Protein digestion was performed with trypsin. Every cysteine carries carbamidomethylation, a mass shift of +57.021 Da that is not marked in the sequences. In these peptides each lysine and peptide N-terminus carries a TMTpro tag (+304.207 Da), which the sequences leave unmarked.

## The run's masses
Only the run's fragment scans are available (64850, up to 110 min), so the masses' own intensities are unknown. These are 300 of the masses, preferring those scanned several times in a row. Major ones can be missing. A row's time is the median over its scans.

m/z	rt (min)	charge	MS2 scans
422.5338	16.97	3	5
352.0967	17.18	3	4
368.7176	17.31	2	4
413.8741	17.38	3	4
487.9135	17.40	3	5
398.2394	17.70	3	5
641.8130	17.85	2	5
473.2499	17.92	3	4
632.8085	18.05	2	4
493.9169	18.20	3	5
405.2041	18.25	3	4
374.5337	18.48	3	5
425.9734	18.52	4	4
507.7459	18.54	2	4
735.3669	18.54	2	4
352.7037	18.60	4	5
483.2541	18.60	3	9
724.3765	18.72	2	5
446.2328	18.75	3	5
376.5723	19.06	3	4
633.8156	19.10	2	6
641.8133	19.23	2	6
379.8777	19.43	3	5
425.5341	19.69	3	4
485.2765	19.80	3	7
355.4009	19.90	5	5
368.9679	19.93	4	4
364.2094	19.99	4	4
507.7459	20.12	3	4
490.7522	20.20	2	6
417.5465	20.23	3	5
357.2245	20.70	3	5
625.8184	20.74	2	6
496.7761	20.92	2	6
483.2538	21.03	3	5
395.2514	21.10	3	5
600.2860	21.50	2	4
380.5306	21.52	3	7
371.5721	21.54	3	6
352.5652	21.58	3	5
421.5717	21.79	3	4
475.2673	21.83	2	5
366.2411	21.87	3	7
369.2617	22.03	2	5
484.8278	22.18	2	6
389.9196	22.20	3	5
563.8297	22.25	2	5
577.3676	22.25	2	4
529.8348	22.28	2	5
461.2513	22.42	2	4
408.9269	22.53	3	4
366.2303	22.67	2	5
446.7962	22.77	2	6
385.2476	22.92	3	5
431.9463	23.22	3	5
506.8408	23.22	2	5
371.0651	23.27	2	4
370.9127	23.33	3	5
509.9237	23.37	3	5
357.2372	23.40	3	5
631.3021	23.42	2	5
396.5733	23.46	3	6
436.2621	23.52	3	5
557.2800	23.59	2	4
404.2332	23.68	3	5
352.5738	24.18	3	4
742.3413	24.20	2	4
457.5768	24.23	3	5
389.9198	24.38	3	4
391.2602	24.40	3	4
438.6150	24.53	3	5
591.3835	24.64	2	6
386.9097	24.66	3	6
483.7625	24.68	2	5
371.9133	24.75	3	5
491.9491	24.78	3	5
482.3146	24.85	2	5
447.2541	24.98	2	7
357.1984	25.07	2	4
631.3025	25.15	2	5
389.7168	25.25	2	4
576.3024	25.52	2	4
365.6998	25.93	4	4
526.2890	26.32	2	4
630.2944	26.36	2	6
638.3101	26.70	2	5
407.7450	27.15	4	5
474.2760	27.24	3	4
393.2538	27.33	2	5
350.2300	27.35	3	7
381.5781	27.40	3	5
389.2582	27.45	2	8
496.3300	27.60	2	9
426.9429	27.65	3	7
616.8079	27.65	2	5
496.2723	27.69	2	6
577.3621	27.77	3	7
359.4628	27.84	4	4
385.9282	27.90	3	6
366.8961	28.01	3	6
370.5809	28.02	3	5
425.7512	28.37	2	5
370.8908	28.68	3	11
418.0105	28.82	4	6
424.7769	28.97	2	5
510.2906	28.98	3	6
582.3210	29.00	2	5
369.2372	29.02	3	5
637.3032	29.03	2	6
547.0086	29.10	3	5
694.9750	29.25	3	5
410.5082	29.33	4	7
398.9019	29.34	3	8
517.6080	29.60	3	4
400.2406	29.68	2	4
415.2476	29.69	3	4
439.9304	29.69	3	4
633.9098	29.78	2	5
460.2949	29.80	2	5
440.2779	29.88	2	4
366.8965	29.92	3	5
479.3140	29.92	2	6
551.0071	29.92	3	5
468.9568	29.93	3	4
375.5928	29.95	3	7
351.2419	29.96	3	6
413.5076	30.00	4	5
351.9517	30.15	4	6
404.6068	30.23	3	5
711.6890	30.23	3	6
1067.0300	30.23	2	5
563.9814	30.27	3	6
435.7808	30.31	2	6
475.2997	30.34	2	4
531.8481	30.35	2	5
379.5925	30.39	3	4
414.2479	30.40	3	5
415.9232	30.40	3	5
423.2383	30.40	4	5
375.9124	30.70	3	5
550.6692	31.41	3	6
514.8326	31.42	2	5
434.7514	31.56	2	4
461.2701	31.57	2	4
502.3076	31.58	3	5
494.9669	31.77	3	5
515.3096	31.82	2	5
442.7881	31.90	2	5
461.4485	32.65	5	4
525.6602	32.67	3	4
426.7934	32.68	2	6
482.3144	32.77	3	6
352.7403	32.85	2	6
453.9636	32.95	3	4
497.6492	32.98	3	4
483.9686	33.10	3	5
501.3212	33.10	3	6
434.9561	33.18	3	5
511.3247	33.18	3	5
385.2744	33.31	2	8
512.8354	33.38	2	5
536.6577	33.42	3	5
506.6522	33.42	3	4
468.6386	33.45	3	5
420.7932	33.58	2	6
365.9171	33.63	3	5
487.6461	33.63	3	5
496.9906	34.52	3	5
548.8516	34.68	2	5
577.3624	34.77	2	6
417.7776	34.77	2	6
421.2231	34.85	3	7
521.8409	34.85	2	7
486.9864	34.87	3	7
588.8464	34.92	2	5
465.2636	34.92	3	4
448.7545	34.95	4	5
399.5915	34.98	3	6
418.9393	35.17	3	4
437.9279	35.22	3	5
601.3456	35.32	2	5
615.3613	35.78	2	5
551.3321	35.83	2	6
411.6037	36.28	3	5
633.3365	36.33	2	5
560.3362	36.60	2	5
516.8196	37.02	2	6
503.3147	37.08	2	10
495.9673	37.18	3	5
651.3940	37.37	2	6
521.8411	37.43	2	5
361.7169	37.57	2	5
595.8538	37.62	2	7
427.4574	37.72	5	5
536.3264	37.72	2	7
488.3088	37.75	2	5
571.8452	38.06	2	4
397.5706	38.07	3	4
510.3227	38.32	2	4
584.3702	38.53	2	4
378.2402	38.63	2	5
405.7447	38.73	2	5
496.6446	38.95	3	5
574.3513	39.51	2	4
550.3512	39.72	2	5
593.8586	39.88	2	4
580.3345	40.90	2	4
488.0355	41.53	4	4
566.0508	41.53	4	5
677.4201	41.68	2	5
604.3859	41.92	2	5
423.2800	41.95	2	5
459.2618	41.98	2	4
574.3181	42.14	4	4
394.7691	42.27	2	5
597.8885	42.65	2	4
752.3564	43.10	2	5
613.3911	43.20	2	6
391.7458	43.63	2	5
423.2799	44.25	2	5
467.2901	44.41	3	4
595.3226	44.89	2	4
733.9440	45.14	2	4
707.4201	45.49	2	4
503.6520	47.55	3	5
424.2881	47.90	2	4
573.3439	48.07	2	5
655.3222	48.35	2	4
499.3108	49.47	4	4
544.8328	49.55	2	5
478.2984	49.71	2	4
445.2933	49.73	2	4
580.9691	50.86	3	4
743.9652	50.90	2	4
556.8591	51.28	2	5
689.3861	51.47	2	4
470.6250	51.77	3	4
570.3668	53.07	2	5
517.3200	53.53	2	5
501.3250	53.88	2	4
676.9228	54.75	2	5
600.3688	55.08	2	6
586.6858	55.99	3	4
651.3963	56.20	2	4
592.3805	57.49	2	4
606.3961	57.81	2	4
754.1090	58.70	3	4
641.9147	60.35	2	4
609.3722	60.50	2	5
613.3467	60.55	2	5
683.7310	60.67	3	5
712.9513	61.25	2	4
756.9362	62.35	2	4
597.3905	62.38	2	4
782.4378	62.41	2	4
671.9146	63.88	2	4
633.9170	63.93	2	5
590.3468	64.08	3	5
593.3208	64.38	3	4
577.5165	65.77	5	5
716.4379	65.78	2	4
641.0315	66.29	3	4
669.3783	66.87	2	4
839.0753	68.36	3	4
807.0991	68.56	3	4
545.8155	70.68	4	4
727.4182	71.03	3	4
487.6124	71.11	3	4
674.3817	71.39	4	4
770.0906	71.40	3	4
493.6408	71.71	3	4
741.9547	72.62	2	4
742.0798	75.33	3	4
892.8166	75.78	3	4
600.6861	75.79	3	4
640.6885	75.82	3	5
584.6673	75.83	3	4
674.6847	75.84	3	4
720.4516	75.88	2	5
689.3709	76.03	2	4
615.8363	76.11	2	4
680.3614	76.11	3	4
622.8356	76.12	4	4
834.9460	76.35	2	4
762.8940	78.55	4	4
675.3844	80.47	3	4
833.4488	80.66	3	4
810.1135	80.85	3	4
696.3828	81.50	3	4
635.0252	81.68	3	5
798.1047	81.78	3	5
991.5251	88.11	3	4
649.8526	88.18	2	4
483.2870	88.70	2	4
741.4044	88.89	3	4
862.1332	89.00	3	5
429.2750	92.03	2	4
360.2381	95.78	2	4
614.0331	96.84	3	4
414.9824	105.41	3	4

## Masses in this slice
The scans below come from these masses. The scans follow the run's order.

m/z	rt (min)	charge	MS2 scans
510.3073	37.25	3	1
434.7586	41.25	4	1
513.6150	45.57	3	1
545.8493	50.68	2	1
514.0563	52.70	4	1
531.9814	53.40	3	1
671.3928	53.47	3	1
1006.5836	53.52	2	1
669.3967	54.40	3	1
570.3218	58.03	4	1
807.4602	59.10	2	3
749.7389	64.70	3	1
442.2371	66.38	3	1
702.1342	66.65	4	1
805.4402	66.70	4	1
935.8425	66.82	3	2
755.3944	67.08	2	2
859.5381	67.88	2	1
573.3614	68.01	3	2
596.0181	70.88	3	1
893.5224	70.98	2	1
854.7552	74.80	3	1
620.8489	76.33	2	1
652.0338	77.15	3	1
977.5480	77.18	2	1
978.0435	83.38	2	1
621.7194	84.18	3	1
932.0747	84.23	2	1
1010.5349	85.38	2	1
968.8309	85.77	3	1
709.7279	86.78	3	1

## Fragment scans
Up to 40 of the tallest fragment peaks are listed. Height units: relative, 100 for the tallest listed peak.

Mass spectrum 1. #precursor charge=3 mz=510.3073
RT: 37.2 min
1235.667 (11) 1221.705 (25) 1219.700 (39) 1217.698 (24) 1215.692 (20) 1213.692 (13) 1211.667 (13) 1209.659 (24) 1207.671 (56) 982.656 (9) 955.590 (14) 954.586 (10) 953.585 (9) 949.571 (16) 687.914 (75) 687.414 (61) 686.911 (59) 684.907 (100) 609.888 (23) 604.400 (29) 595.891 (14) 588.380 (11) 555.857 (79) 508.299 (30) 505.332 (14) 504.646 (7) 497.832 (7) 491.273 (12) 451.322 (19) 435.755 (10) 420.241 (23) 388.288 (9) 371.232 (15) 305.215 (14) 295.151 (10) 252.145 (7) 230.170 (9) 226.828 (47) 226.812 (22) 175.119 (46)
Peak labels: 451.322 = y1 | 588.380 = y2 | 505.332 = b2 | 604.400 = b3 | 371.232 = b4++ | 435.755 = b5++ | 305.215 = whole tag
Likeliest peptide: SLVHEAHK
Match confidence: 0.90

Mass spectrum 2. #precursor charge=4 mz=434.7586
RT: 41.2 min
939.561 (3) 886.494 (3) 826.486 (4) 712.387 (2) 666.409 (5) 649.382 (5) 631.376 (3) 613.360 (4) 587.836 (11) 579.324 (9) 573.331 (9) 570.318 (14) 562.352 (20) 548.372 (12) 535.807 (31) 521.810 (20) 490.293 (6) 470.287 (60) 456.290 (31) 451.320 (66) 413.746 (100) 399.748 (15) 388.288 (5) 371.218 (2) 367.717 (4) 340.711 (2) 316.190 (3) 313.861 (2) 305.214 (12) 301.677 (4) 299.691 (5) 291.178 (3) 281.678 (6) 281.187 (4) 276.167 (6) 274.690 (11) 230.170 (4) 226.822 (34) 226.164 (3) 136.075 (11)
Peak labels: 451.320 = y1 | 226.164 = y1++ | 666.409 = y3 | 299.691 = b2++ | 826.486 = b4 | 413.746 = b4++ | 276.167 = b4+++ | 939.561 = b5 | 470.287 = b5++ | 313.861 = b5+++ | 535.807 = b6++ | 579.324 = b7++ | 562.352 = y2-NH3 | 281.678 = y2-NH3++ | 649.382 = y3-NH3 | 291.178 = b2-NH3++ | 340.711 = b3-NH3++ | 570.318 = b7-H2O++ | 305.214 = whole tag
Likeliest peptide: HRVELMSQK
Match confidence: 0.99

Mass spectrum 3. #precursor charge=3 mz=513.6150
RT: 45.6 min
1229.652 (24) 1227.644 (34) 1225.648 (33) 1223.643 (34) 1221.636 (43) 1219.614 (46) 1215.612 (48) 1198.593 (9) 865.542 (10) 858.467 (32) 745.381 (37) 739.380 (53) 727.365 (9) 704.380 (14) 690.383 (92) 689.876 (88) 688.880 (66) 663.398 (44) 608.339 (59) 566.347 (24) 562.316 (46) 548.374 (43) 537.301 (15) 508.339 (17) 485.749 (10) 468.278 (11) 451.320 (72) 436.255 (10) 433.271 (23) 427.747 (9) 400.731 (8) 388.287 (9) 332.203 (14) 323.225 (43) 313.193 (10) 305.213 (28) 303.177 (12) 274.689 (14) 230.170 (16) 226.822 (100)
Peak labels: 451.320 = y1 | 566.347 = y2 | 663.398 = y3 | 332.203 = y3++ | 400.731 = y4++ | 436.255 = b1 | 537.301 = b2 | 608.339 = b3 | 739.380 = b4 | 305.213 = whole tag
Likeliest peptide: MTAMHPDK
Match confidence: 0.99

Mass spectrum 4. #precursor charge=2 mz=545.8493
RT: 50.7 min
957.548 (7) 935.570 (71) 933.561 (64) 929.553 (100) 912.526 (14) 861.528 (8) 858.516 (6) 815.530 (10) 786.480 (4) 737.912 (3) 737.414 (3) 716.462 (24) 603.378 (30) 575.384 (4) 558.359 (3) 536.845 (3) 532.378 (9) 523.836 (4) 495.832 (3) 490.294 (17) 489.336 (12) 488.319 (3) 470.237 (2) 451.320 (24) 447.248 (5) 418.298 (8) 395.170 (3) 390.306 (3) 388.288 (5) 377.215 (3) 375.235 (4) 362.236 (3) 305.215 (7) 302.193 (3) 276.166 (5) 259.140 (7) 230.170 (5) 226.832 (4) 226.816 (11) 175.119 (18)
Peak labels: 175.119 = y1 | 276.166 = y2 | 375.235 = y3 | 488.319 = y4 | 362.236 = b1 | 490.294 = b2 | 603.378 = b3 | 716.462 = b4 | 815.530 = b5 | 259.140 = y2-NH3 | 575.384 = a3 | 536.845 = precursor-H2O++ | 305.215 = whole tag
Likeliest peptide: GQLLVTR
Match confidence: 0.99

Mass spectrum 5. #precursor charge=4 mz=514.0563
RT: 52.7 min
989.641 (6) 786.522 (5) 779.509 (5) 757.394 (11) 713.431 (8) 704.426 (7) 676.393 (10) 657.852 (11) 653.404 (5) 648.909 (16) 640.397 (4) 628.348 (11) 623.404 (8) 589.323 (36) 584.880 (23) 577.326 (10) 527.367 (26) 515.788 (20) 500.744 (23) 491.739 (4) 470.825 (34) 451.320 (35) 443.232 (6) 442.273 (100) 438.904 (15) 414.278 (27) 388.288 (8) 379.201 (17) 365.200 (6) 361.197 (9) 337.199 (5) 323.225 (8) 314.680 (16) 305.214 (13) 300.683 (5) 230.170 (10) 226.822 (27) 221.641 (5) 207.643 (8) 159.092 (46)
Peak labels: 451.320 = y1 | 470.825 = y3++ | 527.367 = y4++ | 584.880 = y5++ | 648.909 = y6++ | 713.431 = y7++ | 442.273 = b1 | 221.641 = b1++ | 628.348 = b2 | 314.680 = b2++ | 757.394 = b3 | 379.201 = b3++ | 443.232 = b4++ | 500.744 = b5++ | 640.397 = y6-NH3++ | 704.426 = y7-H2O++ | 491.739 = b5-H2O++ | 414.278 = a1 | 159.092 = imm W | 305.214 = whole tag
Likeliest peptide: HWEQDLGKK
Match confidence: 0.99

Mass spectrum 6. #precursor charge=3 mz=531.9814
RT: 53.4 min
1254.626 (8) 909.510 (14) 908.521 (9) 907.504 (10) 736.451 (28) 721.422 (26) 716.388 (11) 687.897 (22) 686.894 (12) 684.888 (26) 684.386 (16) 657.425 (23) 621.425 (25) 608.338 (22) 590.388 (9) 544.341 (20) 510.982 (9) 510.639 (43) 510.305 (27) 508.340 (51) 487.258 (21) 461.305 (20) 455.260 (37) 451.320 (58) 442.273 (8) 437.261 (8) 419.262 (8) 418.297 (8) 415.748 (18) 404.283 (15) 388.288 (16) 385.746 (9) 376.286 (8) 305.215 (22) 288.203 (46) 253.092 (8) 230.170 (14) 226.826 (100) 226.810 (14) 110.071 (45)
Peak labels: 451.320 = y1 | 508.340 = y2 | 621.425 = y3 | 736.451 = y4 | 437.261 = y5++ | 404.283 = b1 | 461.305 = b2 | 608.338 = b3 | 721.422 = b4 | 487.258 = b6++ | 544.341 = b3-CH4SO | 657.425 = b4-CH4SO | 909.510 = b6-CH4SO | 376.286 = a1 | 110.071 = imm H | 305.215 = whole tag
Likeliest peptide: VGM[+15.9949]LHDIGK
Match confidence: 0.99

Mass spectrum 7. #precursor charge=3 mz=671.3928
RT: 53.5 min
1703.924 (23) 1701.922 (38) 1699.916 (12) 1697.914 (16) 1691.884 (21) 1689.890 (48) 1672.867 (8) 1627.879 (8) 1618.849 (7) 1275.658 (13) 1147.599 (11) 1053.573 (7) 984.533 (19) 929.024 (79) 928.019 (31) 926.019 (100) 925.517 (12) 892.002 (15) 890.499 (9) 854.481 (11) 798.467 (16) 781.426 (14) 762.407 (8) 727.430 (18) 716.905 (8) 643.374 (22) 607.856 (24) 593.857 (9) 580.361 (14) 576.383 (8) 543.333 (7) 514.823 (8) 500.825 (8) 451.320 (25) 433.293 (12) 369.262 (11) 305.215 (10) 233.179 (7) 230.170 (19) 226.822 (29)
Peak labels: 451.320 = y1 | 580.361 = y2 | 727.430 = y3 | 798.467 = y4 | 984.533 = y6 | 1147.599 = y7 | 1275.658 = y8 | 369.262 = b1++ | 433.293 = b2++ | 514.823 = b3++ | 543.333 = b4++ | 607.856 = b5++ | 643.374 = b6++ | 716.905 = b7++ | 781.426 = b8++ | 305.215 = whole tag
Likeliest peptide: KQYGEAFEK
Match confidence: 0.99

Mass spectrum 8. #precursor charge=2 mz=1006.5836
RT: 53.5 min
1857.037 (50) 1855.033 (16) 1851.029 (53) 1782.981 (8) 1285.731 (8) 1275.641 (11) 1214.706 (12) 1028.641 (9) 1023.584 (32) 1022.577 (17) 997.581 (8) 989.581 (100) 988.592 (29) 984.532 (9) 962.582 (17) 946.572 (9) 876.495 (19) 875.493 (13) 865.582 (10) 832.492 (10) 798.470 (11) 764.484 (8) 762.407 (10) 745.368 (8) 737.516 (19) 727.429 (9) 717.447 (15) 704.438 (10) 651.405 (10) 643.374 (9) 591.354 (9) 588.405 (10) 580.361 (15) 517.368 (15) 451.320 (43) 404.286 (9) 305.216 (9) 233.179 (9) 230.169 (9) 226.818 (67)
The same neutral mass as scan 7, at another charge and at about the same time. Shared peaks include scan 7's b6++, y1, y2, y3, y4, y6 and y8.
Peak labels: 451.320 = y1 | 580.361 = y2 | 727.429 = y3 | 798.470 = y4 | 984.532 = y6 | 1275.641 = y8 | 737.516 = b1 | 865.582 = b2 | 1028.641 = b3 | 1214.706 = b5 | 1285.731 = b6 | 643.374 = b6++ | 997.581 = precursor-H2O++ | 305.216 = whole tag
Likeliest peptide: KQYGEAFEK
Match confidence: 0.99

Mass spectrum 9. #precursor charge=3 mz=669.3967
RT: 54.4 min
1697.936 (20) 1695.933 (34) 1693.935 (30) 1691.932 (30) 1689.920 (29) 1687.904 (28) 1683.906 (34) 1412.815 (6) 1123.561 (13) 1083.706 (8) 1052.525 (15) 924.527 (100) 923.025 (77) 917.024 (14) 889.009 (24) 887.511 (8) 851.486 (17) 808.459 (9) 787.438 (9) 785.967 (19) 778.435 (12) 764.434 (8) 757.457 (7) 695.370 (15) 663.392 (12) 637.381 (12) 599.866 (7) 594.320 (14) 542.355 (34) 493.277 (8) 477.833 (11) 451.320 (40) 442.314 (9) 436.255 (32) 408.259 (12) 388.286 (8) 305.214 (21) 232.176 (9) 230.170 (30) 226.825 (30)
Peak labels: 451.320 = y1 | 442.314 = y2++ | 477.833 = y3++ | 1083.706 = y4 | 542.355 = y4++ | 599.866 = y5++ | 757.457 = y8++ | 785.967 = y9++ | 436.255 = b1 | 493.277 = b2 | 594.320 = b3 | 695.370 = b4 | 808.459 = b5 | 1052.525 = b7 | 1123.561 = b8 | 778.435 = b9++ | 408.259 = a1 | 663.392 = precursor-H2O+++ | 305.214 = whole tag
Likeliest peptide: MGTTLDEAKK
Match confidence: 0.99

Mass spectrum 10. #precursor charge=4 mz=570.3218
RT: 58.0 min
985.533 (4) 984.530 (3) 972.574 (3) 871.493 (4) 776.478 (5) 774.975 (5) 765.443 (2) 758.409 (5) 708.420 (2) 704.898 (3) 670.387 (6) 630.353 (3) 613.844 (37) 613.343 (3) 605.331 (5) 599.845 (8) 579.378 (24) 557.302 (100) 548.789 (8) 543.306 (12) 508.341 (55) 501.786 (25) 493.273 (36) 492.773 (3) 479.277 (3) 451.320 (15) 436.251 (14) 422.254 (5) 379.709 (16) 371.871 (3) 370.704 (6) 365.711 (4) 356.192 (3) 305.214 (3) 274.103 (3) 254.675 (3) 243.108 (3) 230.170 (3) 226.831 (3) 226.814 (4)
Peak labels: 451.320 = y1 | 508.341 = y2 | 254.675 = y2++ | 579.378 = y3 | 708.420 = y4 | 765.443 = y5 | 630.353 = b3 | 758.409 = b4 | 379.709 = b4++ | 871.493 = b5 | 436.251 = b5++ | 985.533 = b6 | 493.273 = b6++ | 557.302 = b7++ | 613.844 = b8++ | 670.387 = b9++ | 370.704 = b4-H2O++ | 548.789 = b7-NH3++ | 605.331 = b8-NH3++ | 704.898 = b10-H2O++ | 243.108 = int NQ | 274.103 = int SGE | 356.192 = int QIN | 305.214 = whole tag
Likeliest peptide: THSQINQILSSGEAGK
Match confidence: 0.99

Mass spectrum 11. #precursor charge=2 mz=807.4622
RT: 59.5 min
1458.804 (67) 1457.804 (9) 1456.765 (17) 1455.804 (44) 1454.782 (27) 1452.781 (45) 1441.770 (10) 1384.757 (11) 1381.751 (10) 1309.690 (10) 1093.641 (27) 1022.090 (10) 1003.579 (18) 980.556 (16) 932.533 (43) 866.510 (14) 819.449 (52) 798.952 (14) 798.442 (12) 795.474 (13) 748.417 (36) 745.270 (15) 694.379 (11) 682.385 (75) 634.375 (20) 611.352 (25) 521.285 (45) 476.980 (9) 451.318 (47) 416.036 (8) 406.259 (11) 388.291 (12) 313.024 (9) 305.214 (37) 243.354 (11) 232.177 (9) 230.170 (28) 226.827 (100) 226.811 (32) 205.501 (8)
Peak labels: 451.318 = y1 | 611.352 = y2 | 682.385 = y3 | 795.474 = y4 | 866.510 = y5 | 980.556 = y6 | 1093.641 = y7 | 406.259 = b1 | 521.285 = b2 | 634.375 = b3 | 748.417 = b4 | 819.449 = b5 | 932.533 = b6 | 1003.579 = b7 | 798.952 = precursor-NH3++ | 305.214 = whole tag
Likeliest peptide: TDLNAIACK
Match confidence: 0.99

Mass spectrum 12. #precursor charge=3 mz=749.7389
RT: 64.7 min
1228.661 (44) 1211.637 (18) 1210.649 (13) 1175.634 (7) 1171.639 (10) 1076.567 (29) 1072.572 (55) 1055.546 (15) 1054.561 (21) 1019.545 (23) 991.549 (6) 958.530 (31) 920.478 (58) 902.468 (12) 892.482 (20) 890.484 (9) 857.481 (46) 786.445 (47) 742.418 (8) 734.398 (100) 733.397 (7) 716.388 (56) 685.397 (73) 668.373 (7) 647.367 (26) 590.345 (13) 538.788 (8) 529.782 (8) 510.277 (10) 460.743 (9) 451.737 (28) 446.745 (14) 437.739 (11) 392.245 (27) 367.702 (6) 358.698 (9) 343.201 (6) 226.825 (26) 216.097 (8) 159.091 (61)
Peak labels: 685.397 = y6 | 343.201 = y6++ | 786.445 = y7 | 857.481 = y8 | 958.530 = y9 | 1072.572 = y10 | 1171.639 = y11 | 1228.661 = y12 | 392.245 = b1 | 590.345 = b3 | 647.367 = b4 | 734.398 = b5 | 920.478 = b6 | 1019.545 = b7 | 1076.567 = b8 | 1175.634 = b9 | 668.373 = y6-NH3 | 1054.561 = y10-H2O | 1055.546 = y10-NH3 | 1210.649 = y12-H2O | 1211.637 = y12-NH3 | 716.388 = b5-H2O | 902.468 = b6-H2O | 892.482 = a6 | 991.549 = a7 | 216.097 = int NT | 159.091 = imm W
Likeliest peptide: SPTGSWVGVNTATPNTVVR
Match confidence: 0.99

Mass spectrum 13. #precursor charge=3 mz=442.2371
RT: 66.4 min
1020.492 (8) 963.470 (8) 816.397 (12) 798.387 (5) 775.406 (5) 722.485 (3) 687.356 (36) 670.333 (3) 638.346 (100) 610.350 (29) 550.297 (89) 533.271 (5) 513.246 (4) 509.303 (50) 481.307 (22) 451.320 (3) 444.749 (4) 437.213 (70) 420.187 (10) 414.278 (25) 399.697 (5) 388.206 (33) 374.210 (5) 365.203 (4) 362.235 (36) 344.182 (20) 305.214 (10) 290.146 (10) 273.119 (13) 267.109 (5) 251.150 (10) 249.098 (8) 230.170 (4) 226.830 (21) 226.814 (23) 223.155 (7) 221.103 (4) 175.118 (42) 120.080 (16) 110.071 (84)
Peak labels: 175.118 = y1 | 290.146 = y2 | 437.213 = y3 | 550.297 = y4 | 687.356 = y5 | 344.182 = y5++ | 816.397 = y6 | 963.470 = y7 | 362.235 = b1 | 509.303 = b2 | 638.346 = b3 | 775.406 = b4 | 388.206 = b4++ | 444.749 = b5++ | 273.119 = y2-NH3 | 420.187 = y3-NH3 | 533.271 = y4-NH3 | 670.333 = y5-NH3 | 798.387 = y6-H2O | 399.697 = y6-H2O++ | 481.307 = a2 | 610.350 = a3 | 223.155 = int HL-CO | 249.098 = int EH-H2O | 251.150 = int HL | 267.109 = int EH | 513.246 = int HLFD | 110.071 = imm H | 120.080 = imm F | 305.214 = whole tag
Likeliest peptide: GFEHLFDR
Match confidence: 0.99

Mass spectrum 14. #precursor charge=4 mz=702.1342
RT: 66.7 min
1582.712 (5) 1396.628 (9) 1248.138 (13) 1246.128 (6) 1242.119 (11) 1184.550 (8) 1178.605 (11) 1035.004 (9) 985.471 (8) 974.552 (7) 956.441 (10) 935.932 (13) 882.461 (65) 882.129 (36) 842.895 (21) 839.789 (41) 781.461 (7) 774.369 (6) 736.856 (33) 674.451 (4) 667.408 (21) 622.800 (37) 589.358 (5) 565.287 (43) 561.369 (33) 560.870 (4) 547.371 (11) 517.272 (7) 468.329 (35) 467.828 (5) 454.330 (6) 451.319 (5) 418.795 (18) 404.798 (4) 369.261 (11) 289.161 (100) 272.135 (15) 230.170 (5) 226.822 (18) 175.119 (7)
Peak labels: 175.119 = y1 | 289.161 = y2 | 517.272 = y4 | 774.369 = y6 | 565.287 = y9++ | 622.800 = y10++ | 736.856 = y12++ | 842.895 = y14++ | 935.932 = y15++ | 985.471 = y16++ | 1035.004 = y17++ | 369.261 = b1++ | 418.795 = b2++ | 468.329 = b3++ | 561.369 = b4++ | 667.408 = b6++ | 781.461 = b8++ | 839.789 = b16+++ | 272.135 = y2-NH3
Likeliest peptide: KVVWPDLDDAQRQELDNR
Match confidence: 0.99

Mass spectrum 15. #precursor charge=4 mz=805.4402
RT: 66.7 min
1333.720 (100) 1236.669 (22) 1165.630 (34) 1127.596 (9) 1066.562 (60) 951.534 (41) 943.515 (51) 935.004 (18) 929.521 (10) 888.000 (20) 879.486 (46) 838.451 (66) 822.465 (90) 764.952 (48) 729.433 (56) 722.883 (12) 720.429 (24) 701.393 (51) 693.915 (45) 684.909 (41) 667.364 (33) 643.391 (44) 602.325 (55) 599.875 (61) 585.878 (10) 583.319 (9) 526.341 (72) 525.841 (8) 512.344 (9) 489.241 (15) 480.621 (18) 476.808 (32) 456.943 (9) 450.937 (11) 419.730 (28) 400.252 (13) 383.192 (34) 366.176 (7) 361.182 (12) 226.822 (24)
Peak labels: 361.182 = y3 | 489.241 = y4 | 602.325 = y5 | 701.393 = y6 | 838.451 = y7 | 419.730 = y7++ | 951.534 = y8 | 1066.562 = y9 | 1165.630 = y10 | 583.319 = y10++ | 1236.669 = y11 | 1333.720 = y12 | 667.364 = y12++ | 476.808 = b3++ | 526.341 = b4++ | 599.875 = b5++ | 643.391 = b6++ | 693.915 = b7++ | 729.433 = b8++ | 764.952 = b9++ | 822.465 = b10++ | 879.486 = b11++ | 943.515 = b12++ | 722.883 = y13-NH3++ | 684.909 = b7-H2O++ | 720.429 = b8-H2O++ | 935.004 = b12-NH3++ | 366.176 = int DIH | 383.192 = int PAVD
Likeliest peptide: KSQVFSTAADNQPAVDIHVLQGER
Match confidence: 0.99

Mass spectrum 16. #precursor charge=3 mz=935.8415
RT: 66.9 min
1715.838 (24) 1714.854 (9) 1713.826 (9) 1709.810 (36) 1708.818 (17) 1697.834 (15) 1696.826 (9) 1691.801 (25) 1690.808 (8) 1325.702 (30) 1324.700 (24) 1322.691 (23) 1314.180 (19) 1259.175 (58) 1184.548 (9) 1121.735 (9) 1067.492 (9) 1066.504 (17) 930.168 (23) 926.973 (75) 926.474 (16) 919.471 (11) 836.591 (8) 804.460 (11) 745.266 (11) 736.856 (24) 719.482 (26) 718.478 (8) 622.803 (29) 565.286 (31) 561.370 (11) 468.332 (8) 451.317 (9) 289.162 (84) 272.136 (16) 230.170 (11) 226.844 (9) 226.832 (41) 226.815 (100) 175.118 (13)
The same neutral mass as scan 14, in a different charge state and at about the same time. The peaks in common include scan 14's b3++, b4++, y1, y2, y9++, y10++ and y12++.
Peak labels: 175.118 = y1 | 289.162 = y2 | 565.286 = y9++ | 622.803 = y10++ | 736.856 = y12++ | 836.591 = b2 | 468.332 = b3++ | 1121.735 = b4 | 561.370 = b4++ | 1259.175 = b16++ | 272.136 = y2-NH3 | 930.168 = precursor-NH3+++
Likeliest peptide: KVVWPDLDDAQRQELDNR
Match confidence: 0.90

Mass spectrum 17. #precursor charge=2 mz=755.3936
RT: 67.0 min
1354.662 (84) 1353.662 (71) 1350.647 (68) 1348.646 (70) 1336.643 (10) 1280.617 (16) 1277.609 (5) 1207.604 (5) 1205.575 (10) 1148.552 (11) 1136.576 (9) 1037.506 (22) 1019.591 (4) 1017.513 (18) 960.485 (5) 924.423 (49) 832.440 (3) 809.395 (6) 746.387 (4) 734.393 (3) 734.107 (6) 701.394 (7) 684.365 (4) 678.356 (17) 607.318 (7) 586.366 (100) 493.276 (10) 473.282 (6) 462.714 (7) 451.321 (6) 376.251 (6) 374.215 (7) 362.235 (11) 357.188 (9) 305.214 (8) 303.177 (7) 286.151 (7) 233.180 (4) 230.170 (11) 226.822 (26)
Peak labels: 303.177 = y3 | 374.215 = y4 | 473.282 = y5 | 586.366 = y6 | 701.394 = y7 | 832.440 = y8 | 960.485 = y10 | 1017.513 = y11 | 1148.552 = y12 | 362.235 = b1 | 493.276 = b2 | 607.318 = b4 | 678.356 = b5 | 809.395 = b6 | 924.423 = b7 | 1037.506 = b8 | 1136.576 = b9 | 1207.604 = b10 | 286.151 = y3-NH3 | 357.188 = y4-NH3 | 684.365 = y7-NH3 | 746.387 = precursor-H2O++ | 305.214 = whole tag
Likeliest peptide: GMGGAMDLVAGAR
Match confidence: 0.99

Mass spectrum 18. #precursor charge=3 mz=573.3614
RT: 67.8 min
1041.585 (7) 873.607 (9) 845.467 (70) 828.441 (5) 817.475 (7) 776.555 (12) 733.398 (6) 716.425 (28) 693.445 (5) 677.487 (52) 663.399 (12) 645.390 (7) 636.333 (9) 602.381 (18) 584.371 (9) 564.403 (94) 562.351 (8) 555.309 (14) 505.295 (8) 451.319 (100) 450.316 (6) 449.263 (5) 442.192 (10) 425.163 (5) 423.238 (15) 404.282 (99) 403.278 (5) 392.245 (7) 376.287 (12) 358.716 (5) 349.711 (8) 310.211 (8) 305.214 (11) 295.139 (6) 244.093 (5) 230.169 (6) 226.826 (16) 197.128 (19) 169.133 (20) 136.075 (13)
Peak labels: 451.319 = y1 | 564.403 = y2 | 677.487 = y3 | 776.555 = y4 | 873.607 = y5 | 404.282 = b1 | 602.381 = b3 | 716.425 = b4 | 845.467 = b5 | 1041.585 = b7 | 584.371 = b3-H2O | 828.441 = b5-NH3 | 376.287 = a1 | 817.475 = a5 | 169.133 = int PV-CO | 197.128 = int PV | 244.093 = int NE | 310.211 = int PVI | 442.192 = int PTNE | 305.214 = whole tag
Likeliest peptide: VPTNEPVIIK
Match confidence: 0.99

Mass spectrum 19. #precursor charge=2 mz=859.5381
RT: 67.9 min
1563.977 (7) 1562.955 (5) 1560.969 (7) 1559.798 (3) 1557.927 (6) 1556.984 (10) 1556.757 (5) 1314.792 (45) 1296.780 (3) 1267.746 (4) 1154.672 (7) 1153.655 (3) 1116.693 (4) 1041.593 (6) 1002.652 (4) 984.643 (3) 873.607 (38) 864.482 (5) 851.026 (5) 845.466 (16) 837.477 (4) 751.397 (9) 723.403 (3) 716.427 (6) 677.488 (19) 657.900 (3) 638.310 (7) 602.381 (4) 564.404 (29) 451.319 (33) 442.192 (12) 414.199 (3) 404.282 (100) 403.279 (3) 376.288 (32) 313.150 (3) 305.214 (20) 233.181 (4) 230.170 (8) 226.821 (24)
Same neutral mass as scan 18, at another charge and at about the same time. Shared peaks include that scan's b3, b4, b5, b7, y1, y2, y3 and y5.
Peak labels: 451.319 = y1 | 564.404 = y2 | 677.488 = y3 | 873.607 = y5 | 1002.652 = y6 | 1116.693 = y7 | 1314.792 = y9 | 657.900 = y9++ | 404.282 = b1 | 602.381 = b3 | 716.427 = b4 | 845.466 = b5 | 1041.593 = b7 | 1154.672 = b8 | 1267.746 = b9 | 984.643 = y6-H2O | 1296.780 = y9-H2O | 376.288 = a1 | 851.026 = precursor-NH3++ | 313.150 = int PTN | 442.192 = int PTNE | 638.310 = int PTNEPV | 305.214 = whole tag
Likeliest peptide: VPTNEPVIIK
Match confidence: 0.99

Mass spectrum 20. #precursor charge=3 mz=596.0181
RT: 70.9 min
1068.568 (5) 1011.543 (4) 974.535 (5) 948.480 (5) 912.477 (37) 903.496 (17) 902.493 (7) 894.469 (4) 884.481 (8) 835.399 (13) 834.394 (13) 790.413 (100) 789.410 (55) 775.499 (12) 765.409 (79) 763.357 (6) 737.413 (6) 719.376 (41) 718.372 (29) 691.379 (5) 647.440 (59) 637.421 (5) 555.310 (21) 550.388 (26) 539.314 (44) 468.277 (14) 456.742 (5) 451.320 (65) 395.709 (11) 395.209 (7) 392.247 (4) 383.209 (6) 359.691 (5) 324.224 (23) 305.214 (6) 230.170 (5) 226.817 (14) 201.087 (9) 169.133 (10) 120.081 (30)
Peak labels: 451.320 = y1 | 550.388 = y2 | 647.440 = y3 | 324.224 = y3++ | 775.499 = y5 | 468.277 = b1 | 539.314 = b2 | 765.409 = b4 | 912.477 = b5 | 1011.543 = b6 | 1068.568 = b7 | 894.469 = b5-H2O | 737.413 = a4 | 884.481 = a5 | 120.081 = imm F | 305.214 = whole tag
Likeliest peptide: YAPEFVGAPVK
Match confidence: 0.99

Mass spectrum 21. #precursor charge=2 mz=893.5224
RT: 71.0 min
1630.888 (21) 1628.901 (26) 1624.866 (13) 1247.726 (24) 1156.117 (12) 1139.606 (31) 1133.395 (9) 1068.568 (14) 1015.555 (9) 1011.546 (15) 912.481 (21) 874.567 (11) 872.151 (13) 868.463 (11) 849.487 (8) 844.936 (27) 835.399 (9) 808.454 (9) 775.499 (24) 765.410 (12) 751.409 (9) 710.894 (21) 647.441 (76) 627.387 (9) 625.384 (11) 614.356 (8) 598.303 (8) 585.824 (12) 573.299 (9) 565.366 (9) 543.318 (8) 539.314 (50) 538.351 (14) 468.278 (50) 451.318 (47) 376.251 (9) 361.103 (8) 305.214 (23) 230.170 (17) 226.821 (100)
Same neutral mass as scan 20, in a different charge state and at about the same time. The peaks in common include that scan's b2, b4, b5, b6, b7, y1, y3 and y5.
Peak labels: 451.318 = y1 | 647.441 = y3 | 775.499 = y5 | 874.567 = y6 | 1247.726 = y9 | 468.278 = b1 | 539.314 = b2 | 765.410 = b4 | 912.481 = b5 | 1011.546 = b6 | 1068.568 = b7 | 1139.606 = b8 | 305.214 = whole tag
Likeliest peptide: YAPEFVGAPVK
Match confidence: 0.99

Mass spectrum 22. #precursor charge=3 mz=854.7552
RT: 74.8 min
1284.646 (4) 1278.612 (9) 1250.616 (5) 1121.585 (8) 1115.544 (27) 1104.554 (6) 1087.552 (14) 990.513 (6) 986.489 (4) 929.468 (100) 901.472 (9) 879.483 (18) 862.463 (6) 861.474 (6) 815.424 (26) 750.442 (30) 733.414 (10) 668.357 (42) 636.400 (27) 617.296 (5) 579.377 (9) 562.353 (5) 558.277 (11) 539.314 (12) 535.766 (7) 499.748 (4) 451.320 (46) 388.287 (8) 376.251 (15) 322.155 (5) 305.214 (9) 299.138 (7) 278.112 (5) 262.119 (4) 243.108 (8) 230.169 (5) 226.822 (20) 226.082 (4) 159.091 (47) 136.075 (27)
Peak labels: 451.320 = y1 | 579.377 = y2 | 636.400 = y3 | 750.442 = y4 | 879.483 = y5 | 1121.585 = y7 | 1284.646 = y8 | 376.251 = b1 | 539.314 = b2 | 668.357 = b3 | 815.424 = b4 | 929.468 = b5 | 1115.544 = b6 | 1278.612 = b7 | 562.353 = y2-NH3 | 733.414 = y4-NH3 | 861.474 = y5-H2O | 862.463 = y5-NH3 | 990.513 = y6-NH3 | 1104.554 = y7-NH3 | 901.472 = a5 | 1087.552 = a6 | 1250.616 = a7 | 243.108 = int NQ | 262.119 = int FN | 278.112 = int YN | 136.075 = imm Y | 159.091 = imm W | 305.214 = whole tag
Likeliest peptide: AYEFNWYYNQENGQK
Match confidence: 0.99

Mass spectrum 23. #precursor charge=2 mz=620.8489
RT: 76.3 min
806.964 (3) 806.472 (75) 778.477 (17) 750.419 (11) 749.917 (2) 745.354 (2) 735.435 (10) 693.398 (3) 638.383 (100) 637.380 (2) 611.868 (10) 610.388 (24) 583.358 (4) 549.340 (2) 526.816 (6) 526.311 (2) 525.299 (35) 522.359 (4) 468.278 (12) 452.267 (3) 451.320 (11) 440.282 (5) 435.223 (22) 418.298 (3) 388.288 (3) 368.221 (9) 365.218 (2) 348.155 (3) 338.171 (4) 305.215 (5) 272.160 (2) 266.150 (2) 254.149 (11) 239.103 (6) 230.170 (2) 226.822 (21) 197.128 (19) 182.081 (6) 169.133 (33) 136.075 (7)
Peak labels: 182.081 = y1 | 239.103 = y2 | 338.171 = y3 | 435.223 = y4 | 468.278 = b1 | 525.299 = b2 | 638.383 = b3 | 735.435 = b4 | 806.472 = b5 | 440.282 = a1 | 610.388 = a3 | 778.477 = a5 | 169.133 = int PV-CO | 197.128 = int PV | 254.149 = int PVG | 266.150 = int PAP | 365.218 = int PAPV | 136.075 = imm Y | 305.215 = whole tag
Likeliest peptide: YGLPAPVGY
Match confidence: 0.99

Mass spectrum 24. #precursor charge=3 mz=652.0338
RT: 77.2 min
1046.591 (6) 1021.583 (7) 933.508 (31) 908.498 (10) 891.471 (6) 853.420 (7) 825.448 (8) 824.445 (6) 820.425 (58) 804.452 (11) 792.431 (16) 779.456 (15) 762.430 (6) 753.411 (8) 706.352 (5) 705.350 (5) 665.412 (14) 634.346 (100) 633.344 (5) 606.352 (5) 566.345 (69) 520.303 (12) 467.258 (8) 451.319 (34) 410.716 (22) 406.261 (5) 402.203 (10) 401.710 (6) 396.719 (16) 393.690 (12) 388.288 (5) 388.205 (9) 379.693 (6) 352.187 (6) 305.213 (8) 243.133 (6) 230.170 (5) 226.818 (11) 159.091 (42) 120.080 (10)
Peak labels: 451.319 = y1 | 566.345 = y2 | 665.412 = y3 | 779.456 = y4 | 908.498 = y5 | 1021.583 = y6 | 406.261 = b1 | 520.303 = b2 | 634.346 = b3 | 820.425 = b4 | 933.508 = b5 | 1046.591 = b6 | 762.430 = y4-NH3 | 891.471 = y5-NH3 | 606.352 = a3 | 792.431 = a4 | 243.133 = int LE | 159.091 = imm W | 305.213 = whole tag
Likeliest peptide: TNNWLLENVDK
Match confidence: 0.99

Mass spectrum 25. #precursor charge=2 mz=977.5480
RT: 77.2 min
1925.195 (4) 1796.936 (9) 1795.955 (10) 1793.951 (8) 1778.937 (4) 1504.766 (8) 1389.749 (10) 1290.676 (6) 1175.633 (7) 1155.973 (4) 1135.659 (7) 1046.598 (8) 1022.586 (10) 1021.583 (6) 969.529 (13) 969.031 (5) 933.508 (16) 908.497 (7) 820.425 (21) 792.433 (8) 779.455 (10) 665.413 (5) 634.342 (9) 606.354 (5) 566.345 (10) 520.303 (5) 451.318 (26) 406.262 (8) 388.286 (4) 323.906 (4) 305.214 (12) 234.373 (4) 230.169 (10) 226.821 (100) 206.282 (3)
Same neutral mass as scan 24, in a different charge state and at about the same time. Shared peaks include that scan's b5, b6, y1, y2, y3, y4, y5 and y6.
Peak labels: 451.318 = y1 | 566.345 = y2 | 665.413 = y3 | 779.455 = y4 | 908.497 = y5 | 1021.583 = y6 | 406.262 = b1 | 520.303 = b2 | 634.342 = b3 | 820.425 = b4 | 933.508 = b5 | 1046.598 = b6 | 1175.633 = b7 | 606.354 = a3 | 792.433 = a4 | 969.031 = precursor-NH3++ | 305.214 = whole tag
Likeliest peptide: TNNWLLENVDK
Match confidence: 0.99

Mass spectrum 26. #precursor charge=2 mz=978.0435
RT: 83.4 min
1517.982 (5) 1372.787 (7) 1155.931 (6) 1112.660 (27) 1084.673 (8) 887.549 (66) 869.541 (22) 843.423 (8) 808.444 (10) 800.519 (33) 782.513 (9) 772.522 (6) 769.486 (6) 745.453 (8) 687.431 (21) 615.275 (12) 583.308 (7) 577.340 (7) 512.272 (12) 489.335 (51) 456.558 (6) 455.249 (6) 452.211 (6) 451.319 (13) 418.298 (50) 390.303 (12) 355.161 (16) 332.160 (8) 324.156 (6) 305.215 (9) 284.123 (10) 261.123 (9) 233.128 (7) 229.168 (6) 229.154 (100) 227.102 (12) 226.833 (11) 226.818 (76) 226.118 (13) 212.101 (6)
Peak labels: 229.154 = y2 | 455.249 = y4 | 512.272 = y5 | 583.308 = y6 | 843.423 = y8 | 418.298 = b1 | 489.335 = b2 | 687.431 = b4 | 800.519 = b5 | 887.549 = b6 | 1112.660 = b8 | 1372.787 = b10 | 782.513 = b5-H2O | 869.541 = b6-H2O | 390.303 = a1 | 772.522 = a5 | 1084.673 = a8 | 226.118 = int PQ | 227.102 = int PE | 233.128 = int PY-CO | 261.123 = int PY | 284.123 = int GPE | 324.156 = int PEP | 332.160 = int PYA | 355.161 = int AGPE | 615.275 = int PYAGPE | 305.215 = whole tag
Likeliest peptide: IAPTLSPQPYAGPEPL
Match confidence: 0.99

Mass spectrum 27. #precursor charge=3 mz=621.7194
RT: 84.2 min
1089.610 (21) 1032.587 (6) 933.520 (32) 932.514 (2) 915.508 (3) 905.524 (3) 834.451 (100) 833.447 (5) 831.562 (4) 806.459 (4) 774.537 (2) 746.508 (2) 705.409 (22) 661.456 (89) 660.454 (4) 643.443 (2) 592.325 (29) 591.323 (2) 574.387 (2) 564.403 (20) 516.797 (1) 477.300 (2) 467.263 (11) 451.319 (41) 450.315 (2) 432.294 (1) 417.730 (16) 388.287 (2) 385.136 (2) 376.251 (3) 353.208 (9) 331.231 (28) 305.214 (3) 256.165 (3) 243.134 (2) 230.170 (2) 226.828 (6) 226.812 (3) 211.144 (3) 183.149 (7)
Peak labels: 451.319 = y1 | 564.403 = y2 | 661.456 = y3 | 331.231 = y3++ | 774.537 = y4 | 831.562 = y5 | 376.251 = b1 | 477.300 = b2 | 592.325 = b3 | 705.409 = b4 | 834.451 = b5 | 933.520 = b6 | 1032.587 = b7 | 1089.610 = b8 | 643.443 = y3-H2O | 915.508 = b6-H2O | 806.459 = a5 | 905.524 = a6 | 183.149 = int IP-CO | 211.144 = int IP | 243.134 = int LE | 256.165 = int VVG | 305.214 = whole tag
Likeliest peptide: ATDLEVVGIPLK
Match confidence: 0.99

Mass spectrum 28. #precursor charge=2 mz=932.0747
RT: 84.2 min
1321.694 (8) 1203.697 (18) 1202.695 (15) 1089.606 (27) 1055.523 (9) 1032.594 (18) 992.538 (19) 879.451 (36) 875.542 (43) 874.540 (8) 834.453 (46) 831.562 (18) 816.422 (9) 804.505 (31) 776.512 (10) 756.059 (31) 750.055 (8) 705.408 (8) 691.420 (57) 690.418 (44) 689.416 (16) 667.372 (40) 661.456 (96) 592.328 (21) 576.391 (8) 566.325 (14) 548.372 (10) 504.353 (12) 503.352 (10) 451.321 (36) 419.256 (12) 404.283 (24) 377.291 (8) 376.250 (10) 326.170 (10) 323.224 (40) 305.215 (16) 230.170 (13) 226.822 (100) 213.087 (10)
Same neutral mass as scan 27, in a different charge state and at about the same time. Shared peaks include that scan's b3, b4, b5, b7, b8, y1, y3 and y5.
Peak labels: 451.321 = y1 | 661.456 = y3 | 831.562 = y5 | 376.250 = b1 | 592.328 = b3 | 705.408 = b4 | 834.453 = b5 | 1032.594 = b7 | 1089.606 = b8 | 1202.695 = b9 | 305.215 = whole tag | 1203.697 = b9 iso1
Likeliest peptide: ATDLEVVGIPLK
Match confidence: 0.99

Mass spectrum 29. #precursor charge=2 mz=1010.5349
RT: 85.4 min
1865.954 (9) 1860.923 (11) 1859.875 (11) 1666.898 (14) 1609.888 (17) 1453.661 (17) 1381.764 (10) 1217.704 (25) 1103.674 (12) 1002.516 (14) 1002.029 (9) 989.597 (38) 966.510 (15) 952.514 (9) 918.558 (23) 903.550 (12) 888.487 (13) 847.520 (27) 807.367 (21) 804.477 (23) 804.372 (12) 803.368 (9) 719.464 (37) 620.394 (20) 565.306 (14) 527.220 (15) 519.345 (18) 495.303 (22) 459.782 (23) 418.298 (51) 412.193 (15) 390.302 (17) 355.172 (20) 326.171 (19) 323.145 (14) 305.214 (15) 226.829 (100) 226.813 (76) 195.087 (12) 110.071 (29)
Peak labels: 355.172 = y3 | 412.193 = y4 | 527.220 = y5 | 803.368 = y7 | 418.298 = b1 | 519.345 = b2 | 620.394 = b3 | 719.464 = b4 | 847.520 = b5 | 918.558 = b6 | 989.597 = b7 | 1217.704 = b9 | 390.302 = a1 | 1002.029 = precursor-NH3++ | 195.087 = int GH | 323.145 = int GHQ | 110.071 = imm H | 305.214 = whole tag
Likeliest peptide: ITTVQAAIDYIN[+0.9840]GHQA
Match confidence: 0.98

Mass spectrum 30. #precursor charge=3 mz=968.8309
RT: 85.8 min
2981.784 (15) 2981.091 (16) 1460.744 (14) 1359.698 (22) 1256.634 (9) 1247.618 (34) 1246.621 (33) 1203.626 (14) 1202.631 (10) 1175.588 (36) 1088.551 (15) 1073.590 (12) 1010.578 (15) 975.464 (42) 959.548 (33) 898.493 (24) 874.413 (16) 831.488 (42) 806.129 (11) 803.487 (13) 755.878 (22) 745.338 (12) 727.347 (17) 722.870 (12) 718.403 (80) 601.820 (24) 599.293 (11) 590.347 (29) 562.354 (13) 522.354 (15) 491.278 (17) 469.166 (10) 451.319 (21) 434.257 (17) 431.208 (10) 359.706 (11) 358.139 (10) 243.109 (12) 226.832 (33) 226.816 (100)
Peak labels: 599.293 = y4 | 727.347 = y5 | 874.413 = y6 | 975.464 = y7 | 1088.551 = y8 | 1175.588 = y9 | 1246.621 = y10 | 1359.698 = y11 | 1460.744 = y12 | 434.257 = b1 | 491.278 = b2 | 590.347 = b3 | 718.403 = b4 | 831.488 = b5 | 959.548 = b6 | 1073.590 = b7 | 1202.631 = b8 | 562.354 = a3 | 243.109 = int QN | 1247.618 = y10 iso1
Likeliest peptide: EGVQIQNENQTLASITFQNYFR
Match confidence: 0.99

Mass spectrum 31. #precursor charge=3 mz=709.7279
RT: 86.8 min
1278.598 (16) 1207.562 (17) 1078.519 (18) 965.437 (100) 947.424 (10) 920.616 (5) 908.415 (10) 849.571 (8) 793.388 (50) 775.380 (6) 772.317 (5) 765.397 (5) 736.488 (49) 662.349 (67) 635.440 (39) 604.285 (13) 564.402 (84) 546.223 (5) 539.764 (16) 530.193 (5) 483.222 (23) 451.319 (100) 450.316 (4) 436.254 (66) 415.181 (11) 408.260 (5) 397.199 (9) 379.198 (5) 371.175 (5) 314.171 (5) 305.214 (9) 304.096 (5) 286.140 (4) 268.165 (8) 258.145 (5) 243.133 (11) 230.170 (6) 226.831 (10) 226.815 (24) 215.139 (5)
Peak labels: 451.319 = y1 | 564.402 = y2 | 635.440 = y3 | 736.488 = y4 | 849.571 = y5 | 920.616 = y6 | 436.254 = b1 | 662.349 = b3 | 793.388 = b4 | 908.415 = b5 | 965.437 = b6 | 1078.519 = b7 | 1207.562 = b8 | 1278.598 = b9 | 775.380 = b4-H2O | 947.424 = b6-H2O | 408.260 = a1 | 765.397 = a4 | 215.139 = int LT | 243.133 = int LE | 286.140 = int N[+0.9840]GL | 304.096 = int MN[+0.9840]G | 314.171 = int LEA | 415.181 = int N[+0.9840]GLE | 530.193 = int PEMN[+0.9840]G | 305.214 = whole tag
Likeliest peptide: MPEMN[+0.9840]GLEALTAIK
Match confidence: 0.50
Close rivals: MPEMN[+0.9840]GIEALTAIK [0.50]
Leucine and isoleucine cannot be told apart here.

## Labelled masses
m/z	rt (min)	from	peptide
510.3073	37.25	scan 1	SLVHEAHK
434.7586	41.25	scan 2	HRVELMSQK
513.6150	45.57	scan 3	MTAMHPDK
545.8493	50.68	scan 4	GQLLVTR
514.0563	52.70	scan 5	HWEQDLGKK
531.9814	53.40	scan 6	VGM[+15.9949]LHDIGK
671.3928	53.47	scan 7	KQYGEAFEK
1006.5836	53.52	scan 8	KQYGEAFEK
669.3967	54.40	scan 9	MGTTLDEAKK
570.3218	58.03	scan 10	THSQINQILSSGEAGK
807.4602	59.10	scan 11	TDLNAIACK
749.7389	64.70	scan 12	SPTGSWVGVNTATPNTVVR
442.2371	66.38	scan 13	GFEHLFDR
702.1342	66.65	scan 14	KVVWPDLDDAQRQELDNR
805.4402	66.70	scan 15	KSQVFSTAADNQPAVDIHVLQGER
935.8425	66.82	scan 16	KVVWPDLDDAQRQELDNR
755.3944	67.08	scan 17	GMGGAMDLVAGAR
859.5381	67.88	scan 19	VPTNEPVIIK
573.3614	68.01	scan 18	VPTNEPVIIK
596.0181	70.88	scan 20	YAPEFVGAPVK
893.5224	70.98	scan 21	YAPEFVGAPVK
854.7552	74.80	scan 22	AYEFNWYYNQENGQK
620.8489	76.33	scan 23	YGLPAPVGY
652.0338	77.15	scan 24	TNNWLLENVDK
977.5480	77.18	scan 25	TNNWLLENVDK
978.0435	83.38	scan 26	IAPTLSPQPYAGPEPL
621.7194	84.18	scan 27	ATDLEVVGIPLK
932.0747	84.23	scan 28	ATDLEVVGIPLK
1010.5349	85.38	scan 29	ITTVQAAIDYIN[+0.9840]GHQA
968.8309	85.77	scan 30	EGVQIQNENQTLASITFQNYFR
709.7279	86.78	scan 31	MPEMN[+0.9840]GLEALTAIK (I or L uncertain)